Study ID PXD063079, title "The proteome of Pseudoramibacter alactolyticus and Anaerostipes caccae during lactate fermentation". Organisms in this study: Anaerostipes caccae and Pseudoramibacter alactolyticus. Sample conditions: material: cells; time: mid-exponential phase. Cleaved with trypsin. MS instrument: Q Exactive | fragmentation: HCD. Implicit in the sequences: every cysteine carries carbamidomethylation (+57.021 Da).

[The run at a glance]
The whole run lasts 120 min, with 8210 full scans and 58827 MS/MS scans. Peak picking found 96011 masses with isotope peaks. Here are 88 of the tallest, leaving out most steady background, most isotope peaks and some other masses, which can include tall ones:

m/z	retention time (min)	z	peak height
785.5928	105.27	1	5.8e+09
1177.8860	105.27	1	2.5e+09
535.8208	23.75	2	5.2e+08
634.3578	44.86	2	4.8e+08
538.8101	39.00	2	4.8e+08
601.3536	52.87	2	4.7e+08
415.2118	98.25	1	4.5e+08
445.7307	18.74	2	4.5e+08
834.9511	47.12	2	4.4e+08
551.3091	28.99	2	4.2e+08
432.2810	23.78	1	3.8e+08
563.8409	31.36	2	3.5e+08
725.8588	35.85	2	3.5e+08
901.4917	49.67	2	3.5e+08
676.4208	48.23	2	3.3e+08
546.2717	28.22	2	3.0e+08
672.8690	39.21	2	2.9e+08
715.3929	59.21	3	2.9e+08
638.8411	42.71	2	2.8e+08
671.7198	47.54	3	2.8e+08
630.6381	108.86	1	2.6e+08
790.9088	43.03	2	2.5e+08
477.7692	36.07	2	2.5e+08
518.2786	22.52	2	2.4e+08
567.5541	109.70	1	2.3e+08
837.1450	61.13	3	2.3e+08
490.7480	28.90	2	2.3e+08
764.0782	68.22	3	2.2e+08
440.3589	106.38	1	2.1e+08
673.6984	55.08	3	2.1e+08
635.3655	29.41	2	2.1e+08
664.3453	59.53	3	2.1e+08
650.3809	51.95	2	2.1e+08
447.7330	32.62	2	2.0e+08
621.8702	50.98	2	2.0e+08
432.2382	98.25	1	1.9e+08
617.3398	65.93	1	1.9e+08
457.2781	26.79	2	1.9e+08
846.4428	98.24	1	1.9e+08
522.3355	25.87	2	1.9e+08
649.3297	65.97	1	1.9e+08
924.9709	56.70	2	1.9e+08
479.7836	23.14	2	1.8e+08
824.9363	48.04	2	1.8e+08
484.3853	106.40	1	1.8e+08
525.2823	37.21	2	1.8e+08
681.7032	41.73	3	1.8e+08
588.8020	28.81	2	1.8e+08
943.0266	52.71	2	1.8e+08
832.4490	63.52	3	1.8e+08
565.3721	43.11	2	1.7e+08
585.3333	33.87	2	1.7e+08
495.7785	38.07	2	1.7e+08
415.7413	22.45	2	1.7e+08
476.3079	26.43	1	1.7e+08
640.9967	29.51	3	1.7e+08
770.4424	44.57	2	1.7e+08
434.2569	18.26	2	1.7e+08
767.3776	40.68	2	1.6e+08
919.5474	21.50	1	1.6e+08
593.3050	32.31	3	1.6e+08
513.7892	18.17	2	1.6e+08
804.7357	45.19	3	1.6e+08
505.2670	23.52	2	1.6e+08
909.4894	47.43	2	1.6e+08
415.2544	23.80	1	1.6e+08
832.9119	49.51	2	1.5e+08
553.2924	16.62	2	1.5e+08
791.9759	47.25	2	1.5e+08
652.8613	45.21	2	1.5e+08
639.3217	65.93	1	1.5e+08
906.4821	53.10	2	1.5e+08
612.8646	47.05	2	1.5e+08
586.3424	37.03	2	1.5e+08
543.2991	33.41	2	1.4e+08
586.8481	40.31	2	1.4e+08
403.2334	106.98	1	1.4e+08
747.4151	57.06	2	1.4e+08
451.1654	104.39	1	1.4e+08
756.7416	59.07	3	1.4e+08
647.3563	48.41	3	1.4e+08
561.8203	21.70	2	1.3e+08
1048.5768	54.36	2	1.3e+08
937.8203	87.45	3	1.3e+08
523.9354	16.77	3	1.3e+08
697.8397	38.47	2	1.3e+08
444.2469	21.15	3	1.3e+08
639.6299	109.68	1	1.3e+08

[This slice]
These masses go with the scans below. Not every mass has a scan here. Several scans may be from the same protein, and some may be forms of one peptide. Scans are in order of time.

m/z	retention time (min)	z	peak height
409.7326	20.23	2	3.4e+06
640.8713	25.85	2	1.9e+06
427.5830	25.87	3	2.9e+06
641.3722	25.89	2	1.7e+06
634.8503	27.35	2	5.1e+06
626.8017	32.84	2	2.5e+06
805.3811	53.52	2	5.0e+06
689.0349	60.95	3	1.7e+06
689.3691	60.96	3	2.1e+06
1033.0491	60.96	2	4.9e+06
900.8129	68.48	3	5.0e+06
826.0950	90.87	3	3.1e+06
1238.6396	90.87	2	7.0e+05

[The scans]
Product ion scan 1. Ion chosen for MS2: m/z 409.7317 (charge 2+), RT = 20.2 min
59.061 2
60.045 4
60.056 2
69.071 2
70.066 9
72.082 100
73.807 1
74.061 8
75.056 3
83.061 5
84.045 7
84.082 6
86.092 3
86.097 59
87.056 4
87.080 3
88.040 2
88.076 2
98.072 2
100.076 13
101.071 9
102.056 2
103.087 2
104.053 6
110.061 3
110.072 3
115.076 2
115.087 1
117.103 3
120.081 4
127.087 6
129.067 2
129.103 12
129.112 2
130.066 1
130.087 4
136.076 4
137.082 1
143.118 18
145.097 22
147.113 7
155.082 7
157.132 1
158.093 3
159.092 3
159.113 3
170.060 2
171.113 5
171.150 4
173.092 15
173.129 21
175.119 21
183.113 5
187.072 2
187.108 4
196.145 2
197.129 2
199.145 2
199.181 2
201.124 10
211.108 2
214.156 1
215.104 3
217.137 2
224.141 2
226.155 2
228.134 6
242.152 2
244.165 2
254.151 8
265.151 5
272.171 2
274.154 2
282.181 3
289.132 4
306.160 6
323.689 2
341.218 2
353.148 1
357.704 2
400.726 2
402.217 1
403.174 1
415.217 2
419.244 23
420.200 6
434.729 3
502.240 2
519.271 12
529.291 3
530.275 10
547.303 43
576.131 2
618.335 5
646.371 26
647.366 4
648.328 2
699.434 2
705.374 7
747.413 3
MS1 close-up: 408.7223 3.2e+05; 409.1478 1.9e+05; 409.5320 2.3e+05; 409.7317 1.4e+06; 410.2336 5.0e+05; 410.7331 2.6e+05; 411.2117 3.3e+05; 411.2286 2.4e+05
Proposed peptide: ATVQLMR
Certainty: high
Lower-ranked matches: none in contention
Protein: O-acetylhomoserine aminocarboxypropyltransferase/cysteine synthase (ANACAC_00291, B0M9R8, Anaerostipes caccae)
Labelled peaks: 175.12: y1, 306.16: y2, 419.24: y3, 547.30: y4, 274.15: y4^2, 646.37: y5, 323.69: y5^2, 747.41: y6, 173.09: b2, 158.09: y1-17, 289.13: y2-17, 402.22: y3-17, 529.29: y4-18, 530.28: y4-17, 155.08: b2-18, 254.15: b3-18, 145.10: a2, 244.17: a3, 400.73: parent-18^2, 173.13: int TV-28, 183.11: int TV-18, 201.12: int TV, 214.16: int QL-28, 228.13: int VQ, 242.15: int QL, 341.22: int VQL, 72.08: imm(V), 74.06: imm(T), 84.05: imm(Q-17), 86.10: imm(L/I), 101.07: imm(Q), 104.05: imm(M), 129.11: imm(R)

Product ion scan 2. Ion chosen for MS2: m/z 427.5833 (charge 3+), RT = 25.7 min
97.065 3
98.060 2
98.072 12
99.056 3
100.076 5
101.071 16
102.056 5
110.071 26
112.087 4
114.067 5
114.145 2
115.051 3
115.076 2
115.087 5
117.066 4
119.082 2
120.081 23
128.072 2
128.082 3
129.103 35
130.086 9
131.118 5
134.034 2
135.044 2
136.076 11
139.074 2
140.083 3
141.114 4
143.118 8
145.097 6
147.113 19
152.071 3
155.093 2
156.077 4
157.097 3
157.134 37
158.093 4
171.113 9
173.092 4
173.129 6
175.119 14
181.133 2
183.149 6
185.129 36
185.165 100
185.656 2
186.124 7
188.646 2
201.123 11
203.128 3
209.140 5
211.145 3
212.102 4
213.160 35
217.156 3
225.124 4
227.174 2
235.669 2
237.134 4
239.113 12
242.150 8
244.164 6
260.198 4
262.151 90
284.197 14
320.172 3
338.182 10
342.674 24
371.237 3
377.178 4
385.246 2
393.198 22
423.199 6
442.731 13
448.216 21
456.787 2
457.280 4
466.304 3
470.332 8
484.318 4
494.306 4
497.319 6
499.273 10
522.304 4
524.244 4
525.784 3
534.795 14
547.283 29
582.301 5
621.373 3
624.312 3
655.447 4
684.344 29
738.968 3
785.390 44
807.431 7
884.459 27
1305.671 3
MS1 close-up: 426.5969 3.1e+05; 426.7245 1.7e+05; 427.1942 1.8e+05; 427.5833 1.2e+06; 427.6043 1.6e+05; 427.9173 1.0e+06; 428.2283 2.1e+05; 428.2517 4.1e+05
Proposed peptide: LVAIVTHVADSR
Certainty: high
Lower-ranked matches: none in contention
Protein: O-acetylhomoserine aminocarboxypropyltransferase/cysteine synthase (ANACAC_00291, B0M9R8, Anaerostipes caccae)
Labelled peaks: 175.12: y1, 262.15: y2, 377.18: y3, 448.22: y4, 547.28: y5, 684.34: y6, 342.67: y6^2, 785.39: y7, 393.20: y7^2, 884.46: y8, 442.73: y8^2, 499.27: y9^2, 534.80: y10^2, 213.16: b2, 284.20: b3, 158.09: y1-17, 525.78: y10-18^2, 185.17: a2, 143.12: int VA-28, 157.13: int AI-28, 171.11: int VA, 173.13: int VT-28, 185.13: int AI, 201.12: int VT, 209.14: int HV-28, 237.13: int HV, 239.11: int TH, 320.17: int VTH-18, 338.18: int VTH, 385.25: int AIVT, 423.20: int HVAD, 110.07: imm(H), 112.09: imm(R-17)

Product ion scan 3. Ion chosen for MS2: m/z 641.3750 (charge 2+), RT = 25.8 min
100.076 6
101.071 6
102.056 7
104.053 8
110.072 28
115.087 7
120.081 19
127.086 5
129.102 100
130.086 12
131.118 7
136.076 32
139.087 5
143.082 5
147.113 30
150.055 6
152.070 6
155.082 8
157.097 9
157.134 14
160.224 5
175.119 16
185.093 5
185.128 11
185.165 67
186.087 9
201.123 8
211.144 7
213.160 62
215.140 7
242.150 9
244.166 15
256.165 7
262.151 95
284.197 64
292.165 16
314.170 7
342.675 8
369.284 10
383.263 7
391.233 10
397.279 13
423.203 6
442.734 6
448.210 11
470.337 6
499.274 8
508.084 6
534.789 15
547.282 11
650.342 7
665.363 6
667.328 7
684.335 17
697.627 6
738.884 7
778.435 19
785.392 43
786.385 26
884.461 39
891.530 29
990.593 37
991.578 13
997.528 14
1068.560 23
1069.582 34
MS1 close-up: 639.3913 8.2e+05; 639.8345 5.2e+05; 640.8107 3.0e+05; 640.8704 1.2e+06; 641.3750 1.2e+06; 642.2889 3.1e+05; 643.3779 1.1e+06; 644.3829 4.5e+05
Proposed peptide: LVAIVTHVADSR isolated at M+1
Certainty: high
Lower-ranked matches: none in contention
Protein: O-acetylhomoserine aminocarboxypropyltransferase/cysteine synthase (ANACAC_00291, B0M9R8, Anaerostipes caccae)
Labelled peaks: 175.12: y1, 262.15: y2, 448.21: y4, 547.28: y5, 684.34: y6, 342.68: y6^2, 785.39: y7, 884.46: y8, 442.73: y8^2, 997.53: y9, 499.27: y9^2, 534.79: y10^2, 213.16: b2, 284.20: b3, 397.28: b4, 185.17: a2, 369.28: a4, 157.13: int AI-28, 185.13: int AI, 201.12: int VT, 383.26: int VAIV, 110.07: imm(H)

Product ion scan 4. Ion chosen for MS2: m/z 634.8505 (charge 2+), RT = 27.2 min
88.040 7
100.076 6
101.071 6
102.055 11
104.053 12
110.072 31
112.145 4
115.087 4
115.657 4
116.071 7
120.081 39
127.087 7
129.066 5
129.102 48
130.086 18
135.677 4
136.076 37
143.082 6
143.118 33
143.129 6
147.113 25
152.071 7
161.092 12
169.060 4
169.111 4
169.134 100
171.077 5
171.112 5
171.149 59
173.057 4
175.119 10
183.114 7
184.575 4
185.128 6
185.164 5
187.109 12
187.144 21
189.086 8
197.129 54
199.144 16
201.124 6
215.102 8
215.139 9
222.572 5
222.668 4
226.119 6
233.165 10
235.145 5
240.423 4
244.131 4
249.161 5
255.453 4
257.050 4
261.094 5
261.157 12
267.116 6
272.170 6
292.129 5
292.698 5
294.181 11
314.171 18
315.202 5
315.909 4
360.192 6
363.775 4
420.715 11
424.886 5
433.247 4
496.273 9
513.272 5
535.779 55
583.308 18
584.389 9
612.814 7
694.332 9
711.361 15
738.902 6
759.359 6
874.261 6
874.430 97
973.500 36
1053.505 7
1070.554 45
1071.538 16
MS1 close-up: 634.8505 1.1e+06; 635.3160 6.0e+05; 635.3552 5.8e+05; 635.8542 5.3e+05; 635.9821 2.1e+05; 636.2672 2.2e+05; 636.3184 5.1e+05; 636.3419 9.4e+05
Proposed peptide: VVPVYQSTTFK
Certainty: high
Lower-ranked matches: none in contention
Protein: O-acetylhomoserine aminocarboxypropyltransferase/cysteine synthase (ANACAC_00291, B0M9R8, Anaerostipes caccae)
Labelled peaks: 147.11: y1, 294.18: y2, 496.27: y4, 583.31: y5, 711.36: y6, 874.43: y7, 973.50: y8, 1070.55: y9, 535.78: y9^2, 199.14: b2, 129.10: y1-18, 130.09: y1-17, 171.15: a2, 161.09: int ST-28, 169.13: int VP-28, 171.08: int ST-18, 189.09: int ST, 197.13: int VP, 292.13: int YQ, 360.19: int PVY, 101.07: imm(Q), 120.08: imm(F), 136.08: imm(Y)

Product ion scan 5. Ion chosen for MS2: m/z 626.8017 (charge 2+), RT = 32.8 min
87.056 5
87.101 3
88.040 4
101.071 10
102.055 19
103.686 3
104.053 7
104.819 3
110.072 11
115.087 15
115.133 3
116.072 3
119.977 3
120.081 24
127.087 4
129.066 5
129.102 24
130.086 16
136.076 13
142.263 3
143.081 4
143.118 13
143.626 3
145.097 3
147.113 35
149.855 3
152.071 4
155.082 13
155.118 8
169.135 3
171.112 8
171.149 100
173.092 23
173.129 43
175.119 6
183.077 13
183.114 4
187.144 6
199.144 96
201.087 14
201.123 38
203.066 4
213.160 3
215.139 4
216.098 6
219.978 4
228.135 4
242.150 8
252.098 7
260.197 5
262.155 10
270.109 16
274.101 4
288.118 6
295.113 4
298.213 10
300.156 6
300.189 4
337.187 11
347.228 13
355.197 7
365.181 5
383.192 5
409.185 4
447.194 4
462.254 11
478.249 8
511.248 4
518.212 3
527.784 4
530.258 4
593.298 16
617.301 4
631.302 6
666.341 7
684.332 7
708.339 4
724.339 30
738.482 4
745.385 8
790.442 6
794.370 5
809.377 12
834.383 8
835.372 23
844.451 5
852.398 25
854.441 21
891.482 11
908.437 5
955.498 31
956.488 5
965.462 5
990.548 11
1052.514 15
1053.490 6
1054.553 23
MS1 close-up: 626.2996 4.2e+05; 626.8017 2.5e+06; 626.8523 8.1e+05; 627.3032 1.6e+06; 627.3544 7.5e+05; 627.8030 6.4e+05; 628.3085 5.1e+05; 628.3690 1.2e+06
Proposed peptide: EASIQMMDSLK
Certainty: high
Lower-ranked matches: none in contention
Protein: O-acetylhomoserine aminocarboxypropyltransferase/cysteine synthase (ANACAC_00291, B0M9R8, Anaerostipes caccae)
Labelled peaks: 147.11: y1, 260.20: y2, 347.23: y3, 462.25: y4, 593.30: y5, 724.34: y6, 852.40: y7, 1052.51: y9, 201.09: b2, 288.12: b3, 129.10: y1-18, 130.09: y1-17, 834.38: y7-18, 835.37: y7-17, 183.08: b2-18, 270.11: b3-18, 383.19: b4-18, 511.25: b5-18, 102.06: a1, 173.09: a2, 447.19: int MDSL, 88.04: imm(D), 101.07: imm(Q), 104.05: imm(M)

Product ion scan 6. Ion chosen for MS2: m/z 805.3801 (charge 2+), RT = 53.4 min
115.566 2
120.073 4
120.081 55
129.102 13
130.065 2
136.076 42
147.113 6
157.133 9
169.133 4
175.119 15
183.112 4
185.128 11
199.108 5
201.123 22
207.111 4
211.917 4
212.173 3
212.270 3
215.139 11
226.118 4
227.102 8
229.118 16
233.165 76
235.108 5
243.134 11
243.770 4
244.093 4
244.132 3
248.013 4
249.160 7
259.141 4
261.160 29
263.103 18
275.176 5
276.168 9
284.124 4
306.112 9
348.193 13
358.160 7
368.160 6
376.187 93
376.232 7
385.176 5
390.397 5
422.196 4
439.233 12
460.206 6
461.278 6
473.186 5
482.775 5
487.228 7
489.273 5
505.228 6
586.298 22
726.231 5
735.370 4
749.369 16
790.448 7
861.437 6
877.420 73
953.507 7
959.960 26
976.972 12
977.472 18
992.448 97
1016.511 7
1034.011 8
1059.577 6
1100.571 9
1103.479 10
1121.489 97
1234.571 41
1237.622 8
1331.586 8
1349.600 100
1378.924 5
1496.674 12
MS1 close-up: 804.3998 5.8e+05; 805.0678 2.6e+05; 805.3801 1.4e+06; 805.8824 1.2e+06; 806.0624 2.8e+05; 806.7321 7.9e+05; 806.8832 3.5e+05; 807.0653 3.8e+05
Proposed peptide: LFDLEDAGYFYTR
Certainty: high
Lower-ranked matches: none in contention
Protein: O-acetylhomoserine aminocarboxypropyltransferase/cysteine synthase (ANACAC_00291, B0M9R8, Anaerostipes caccae)
Labelled peaks: 175.12: y1, 276.17: y2, 439.23: y3, 586.30: y4, 877.42: y7, 992.45: y8, 1121.49: y9, 1234.57: y10, 1349.60: y11, 1496.67: y12, 261.16: b2, 376.19: b3, 489.27: b4, 259.14: y2-17, 1103.48: y9-18, 1331.59: y11-18, 233.17: a2, 348.19: a3, 461.28: a4, 201.12: int DL-28, 215.14: int LE-28, 229.12: int DL, 235.11: int FD-28, 243.13: int LE, 244.09: int DAG, 263.10: int FD, 358.16: int DLE, 368.16: int GYF, 473.19: int DLED, 505.23: int FDLE, 120.08: imm(F), 136.08: imm(Y)

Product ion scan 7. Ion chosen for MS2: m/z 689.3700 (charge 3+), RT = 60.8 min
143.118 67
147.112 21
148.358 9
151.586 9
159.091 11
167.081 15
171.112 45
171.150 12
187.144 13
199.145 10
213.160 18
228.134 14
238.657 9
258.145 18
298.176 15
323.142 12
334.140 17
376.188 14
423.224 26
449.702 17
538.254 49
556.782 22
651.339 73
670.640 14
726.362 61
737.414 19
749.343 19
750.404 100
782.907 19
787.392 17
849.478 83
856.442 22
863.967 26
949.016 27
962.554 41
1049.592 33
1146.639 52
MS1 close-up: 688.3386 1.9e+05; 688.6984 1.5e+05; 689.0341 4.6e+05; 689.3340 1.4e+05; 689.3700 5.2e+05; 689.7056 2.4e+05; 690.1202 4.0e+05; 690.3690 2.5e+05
Proposed peptide: AVFGETISNPSLVVLDFEK isolated at M+1
Certainty: high
Lower-ranked matches: none in contention
Protein: O-acetylhomoserine aminocarboxypropyltransferase/cysteine synthase (ANACAC_00291, B0M9R8, Anaerostipes caccae)
Labelled peaks: 147.11: y1, 423.22: y3, 538.25: y4, 651.34: y5, 750.40: y6, 849.48: y7, 962.55: y8, 1049.59: y9, 1146.64: y10, 171.11: b2, 258.15: y2-18, 787.39: b8-18, 143.12: a2, 171.15: int VV-28, 199.15: int VV, 213.16: int LV, 298.18: int PSL, 334.14: int FGE, 376.19: int LDF

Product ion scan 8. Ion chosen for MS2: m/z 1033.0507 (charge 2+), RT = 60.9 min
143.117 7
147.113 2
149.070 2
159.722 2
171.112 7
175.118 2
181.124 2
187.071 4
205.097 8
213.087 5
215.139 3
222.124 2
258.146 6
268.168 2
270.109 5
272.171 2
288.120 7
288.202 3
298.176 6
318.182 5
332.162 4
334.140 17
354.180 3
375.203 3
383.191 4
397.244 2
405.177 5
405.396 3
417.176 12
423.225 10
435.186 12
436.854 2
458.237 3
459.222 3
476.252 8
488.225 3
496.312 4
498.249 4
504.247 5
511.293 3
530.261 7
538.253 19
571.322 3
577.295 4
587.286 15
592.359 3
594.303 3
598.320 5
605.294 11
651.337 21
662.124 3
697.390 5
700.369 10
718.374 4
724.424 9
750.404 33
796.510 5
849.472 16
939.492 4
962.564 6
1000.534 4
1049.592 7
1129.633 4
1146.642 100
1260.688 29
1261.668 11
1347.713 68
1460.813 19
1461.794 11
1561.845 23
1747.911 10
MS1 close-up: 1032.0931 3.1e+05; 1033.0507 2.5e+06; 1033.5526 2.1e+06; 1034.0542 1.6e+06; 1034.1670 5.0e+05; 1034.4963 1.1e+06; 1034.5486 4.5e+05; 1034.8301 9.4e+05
Proposed peptide: AVFGETISNPSLVVLDFEK
Certainty: high
Lower-ranked matches: none in contention
Protein: O-acetylhomoserine aminocarboxypropyltransferase/cysteine synthase (ANACAC_00291, B0M9R8, Anaerostipes caccae)
Labelled peaks: 147.11: y1, 423.23: y3, 538.25: y4, 651.34: y5, 750.40: y6, 849.47: y7, 962.56: y8, 1049.59: y9, 1146.64: y10, 1260.69: y11, 1347.71: y12, 1460.81: y13, 1561.85: y14, 1747.91: y16, 171.11: b2, 318.18: b3, 375.20: b4, 504.25: b5, 605.29: b6, 718.37: b7, 258.15: y2-18, 939.49: y17-17^2, 587.29: b6-18, 700.37: b7-18, 143.12: a2, 476.25: a5, 577.30: a6, 187.07: int GE, 205.10: int FG, 215.14: int TI, 270.11: int GET-18, 288.12: int GET, 298.18: int PSL, 334.14: int FGE, 397.24: int PSLV, 435.19: int FGET, 496.31: int PSLVV

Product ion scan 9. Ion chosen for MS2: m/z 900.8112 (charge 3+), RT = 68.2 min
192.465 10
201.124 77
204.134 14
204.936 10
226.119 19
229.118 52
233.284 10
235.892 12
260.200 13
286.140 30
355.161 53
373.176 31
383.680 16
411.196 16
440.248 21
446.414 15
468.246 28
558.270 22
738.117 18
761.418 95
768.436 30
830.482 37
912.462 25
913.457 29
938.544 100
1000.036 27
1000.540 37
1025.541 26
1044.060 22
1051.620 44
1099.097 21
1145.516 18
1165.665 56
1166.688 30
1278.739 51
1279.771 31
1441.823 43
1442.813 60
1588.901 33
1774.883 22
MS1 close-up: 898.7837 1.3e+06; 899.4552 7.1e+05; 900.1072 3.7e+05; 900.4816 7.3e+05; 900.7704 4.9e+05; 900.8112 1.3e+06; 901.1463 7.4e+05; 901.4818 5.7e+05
Proposed peptide: DLGSIQSPQN(deam)AFYLNIGLETLHLR
Certainty: low
Lower-ranked matches: DLGSIQSPQNAFYLNIGLETLHLR isolated at M+1 (very low); DLGSIQSPQ(deam)NAFYLNIGLETLHLR (very low)
A deamidated peptide is hard to tell from a heavier isotope of the unmodified one.
Protein: O-acetylhomoserine aminocarboxypropyltransferase/cysteine synthase (ANACAC_00291, B0M9R8, Anaerostipes caccae)
Labelled peaks (first sequence): 768.44: y6, 938.54: y8, 1051.62: y9, 1165.67: y10, 1278.74: y11, 1441.82: y12, 1588.90: y13, 1000.54: y17^2, 1044.06: y18^2, 229.12: b2, 286.14: b3, 373.18: b4, 355.16: b4-18, 468.25: b5-18, 201.12: a2, 226.12: int PQ

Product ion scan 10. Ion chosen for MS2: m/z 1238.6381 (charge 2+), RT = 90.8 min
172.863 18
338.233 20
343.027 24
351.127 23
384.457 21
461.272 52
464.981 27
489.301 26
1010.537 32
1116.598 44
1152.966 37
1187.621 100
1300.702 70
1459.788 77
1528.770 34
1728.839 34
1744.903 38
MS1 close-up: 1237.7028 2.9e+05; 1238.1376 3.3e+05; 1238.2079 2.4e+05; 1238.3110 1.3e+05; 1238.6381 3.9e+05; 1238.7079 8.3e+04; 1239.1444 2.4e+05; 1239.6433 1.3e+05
Proposed peptide: FSVGIENAEDIIADLDQALSQVK isolated at M+1
Certainty: low
Lower-ranked matches: none in contention
Protein: O-acetylhomoserine aminocarboxypropyltransferase/cysteine synthase (ANACAC_00291, B0M9R8, Anaerostipes caccae), if the peptide is right
Labelled peaks: 461.27: y4, 1116.60: y10, 1187.62: y11, 1300.70: y12

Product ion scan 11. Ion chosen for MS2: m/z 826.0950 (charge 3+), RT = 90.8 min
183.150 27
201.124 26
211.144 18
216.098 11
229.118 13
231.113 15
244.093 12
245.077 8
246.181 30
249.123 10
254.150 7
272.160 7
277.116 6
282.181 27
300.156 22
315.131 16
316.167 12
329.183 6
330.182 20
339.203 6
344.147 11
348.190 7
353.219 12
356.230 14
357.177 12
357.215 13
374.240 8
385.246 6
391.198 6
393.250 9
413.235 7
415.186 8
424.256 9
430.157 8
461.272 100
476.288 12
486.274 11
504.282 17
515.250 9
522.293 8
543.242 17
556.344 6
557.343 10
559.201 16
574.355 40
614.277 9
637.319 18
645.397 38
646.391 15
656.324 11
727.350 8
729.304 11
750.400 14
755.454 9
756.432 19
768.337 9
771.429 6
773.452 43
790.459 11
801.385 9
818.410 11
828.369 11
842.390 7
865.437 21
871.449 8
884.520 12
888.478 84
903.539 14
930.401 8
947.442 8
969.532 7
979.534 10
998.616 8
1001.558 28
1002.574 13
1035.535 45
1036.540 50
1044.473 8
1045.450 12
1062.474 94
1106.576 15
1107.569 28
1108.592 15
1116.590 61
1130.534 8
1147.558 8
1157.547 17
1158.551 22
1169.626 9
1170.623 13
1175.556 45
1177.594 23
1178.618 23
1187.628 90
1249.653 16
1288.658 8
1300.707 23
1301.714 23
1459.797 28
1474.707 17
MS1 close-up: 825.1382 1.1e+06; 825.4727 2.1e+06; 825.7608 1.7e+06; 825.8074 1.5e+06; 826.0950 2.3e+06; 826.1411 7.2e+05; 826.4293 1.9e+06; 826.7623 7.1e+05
Proposed peptide: FSVGIENAEDIIADLDQALSQVK isolated at M+1
Certainty: high
Lower-ranked matches: none in contention
Protein: O-acetylhomoserine aminocarboxypropyltransferase/cysteine synthase (ANACAC_00291, B0M9R8, Anaerostipes caccae)
Labelled peaks: 246.18: y2, 374.24: y3, 461.27: y4, 574.36: y5, 645.40: y6, 773.45: y7, 888.48: y8, 1001.56: y9, 1116.59: y10, 1187.63: y11, 1300.71: y12, 391.20: b4, 504.28: b5, 818.41: b8, 947.44: b9, 1062.47: b10, 1175.56: b11, 1474.71: b14, 356.23: y3-18, 357.22: y3-17, 556.34: y5-18, 756.43: y7-17, 871.45: y8-17, 1169.63: y11-18, 316.17: b3-18, 486.27: b5-18, 801.39: b8-17, 1044.47: b10-18, 1045.45: b10-17, 1157.55: b11-18, 476.29: a5, 1147.56: a11, 201.12: int LS, 216.10: int SQ, 229.12: int DI, 244.09: int EN, 245.08: int ED, 254.15: int ALS-18, 272.16: int ALS, 300.16: int GIE, 315.13: int ENA, 329.18: int LSQ, 344.15: int DLD, 357.18: int IEN, 415.19: int ADLD, 430.16: int NAED, 557.34: y5-18+i, 1158.55: b11-18+i, 1170.62: y11-18+i, 1301.71: y12+i

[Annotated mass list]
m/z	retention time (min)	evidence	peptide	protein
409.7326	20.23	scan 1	ATVQLMR	O-acetylhomoserine aminocarboxypropyltransferase/cysteine synthase (B0M9R8)
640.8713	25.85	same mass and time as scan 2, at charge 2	LVAIVTHVADSR	O-acetylhomoserine aminocarboxypropyltransferase/cysteine synthase (B0M9R8)
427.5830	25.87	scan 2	LVAIVTHVADSR	O-acetylhomoserine aminocarboxypropyltransferase/cysteine synthase (B0M9R8)
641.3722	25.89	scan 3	LVAIVTHVADSR isolated at M+1	O-acetylhomoserine aminocarboxypropyltransferase/cysteine synthase (B0M9R8)
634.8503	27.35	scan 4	VVPVYQSTTFK	O-acetylhomoserine aminocarboxypropyltransferase/cysteine synthase (B0M9R8)
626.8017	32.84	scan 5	EASIQMMDSLK	O-acetylhomoserine aminocarboxypropyltransferase/cysteine synthase (B0M9R8)
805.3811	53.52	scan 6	LFDLEDAGYFYTR	O-acetylhomoserine aminocarboxypropyltransferase/cysteine synthase (B0M9R8)
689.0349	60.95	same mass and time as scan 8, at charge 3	AVFGETISNPSLVVLDFEK	O-acetylhomoserine aminocarboxypropyltransferase/cysteine synthase (B0M9R8)
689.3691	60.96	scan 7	AVFGETISNPSLVVLDFEK isolated at M+1	O-acetylhomoserine aminocarboxypropyltransferase/cysteine synthase (B0M9R8)
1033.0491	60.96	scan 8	AVFGETISNPSLVVLDFEK	O-acetylhomoserine aminocarboxypropyltransferase/cysteine synthase (B0M9R8)
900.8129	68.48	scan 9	DLGSIQSPQN(deam)AFYLNIGLETLHLR (uncertain)	O-acetylhomoserine aminocarboxypropyltransferase/cysteine synthase (B0M9R8)
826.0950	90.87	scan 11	FSVGIENAEDIIADLDQALSQVK isolated at M+1	O-acetylhomoserine aminocarboxypropyltransferase/cysteine synthase (B0M9R8)
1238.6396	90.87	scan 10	FSVGIENAEDIIADLDQALSQVK isolated at M+1 (uncertain)	O-acetylhomoserine aminocarboxypropyltransferase/cysteine synthase (B0M9R8), if the peptide is right

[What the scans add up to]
- Scans 1, 2, 3, 4, 5, 6, 7, 8, 9 and 11: 8 peptides of O-acetylhomoserine aminocarboxypropyltransferase/cysteine synthase (ANACAC_00291, B0M9R8, Anaerostipes caccae). These scans cover residues 24-34, 44-56, 149-167, 263-293, 352-374 and 405-427 of its 427 residues. Scan 10 may belong here too.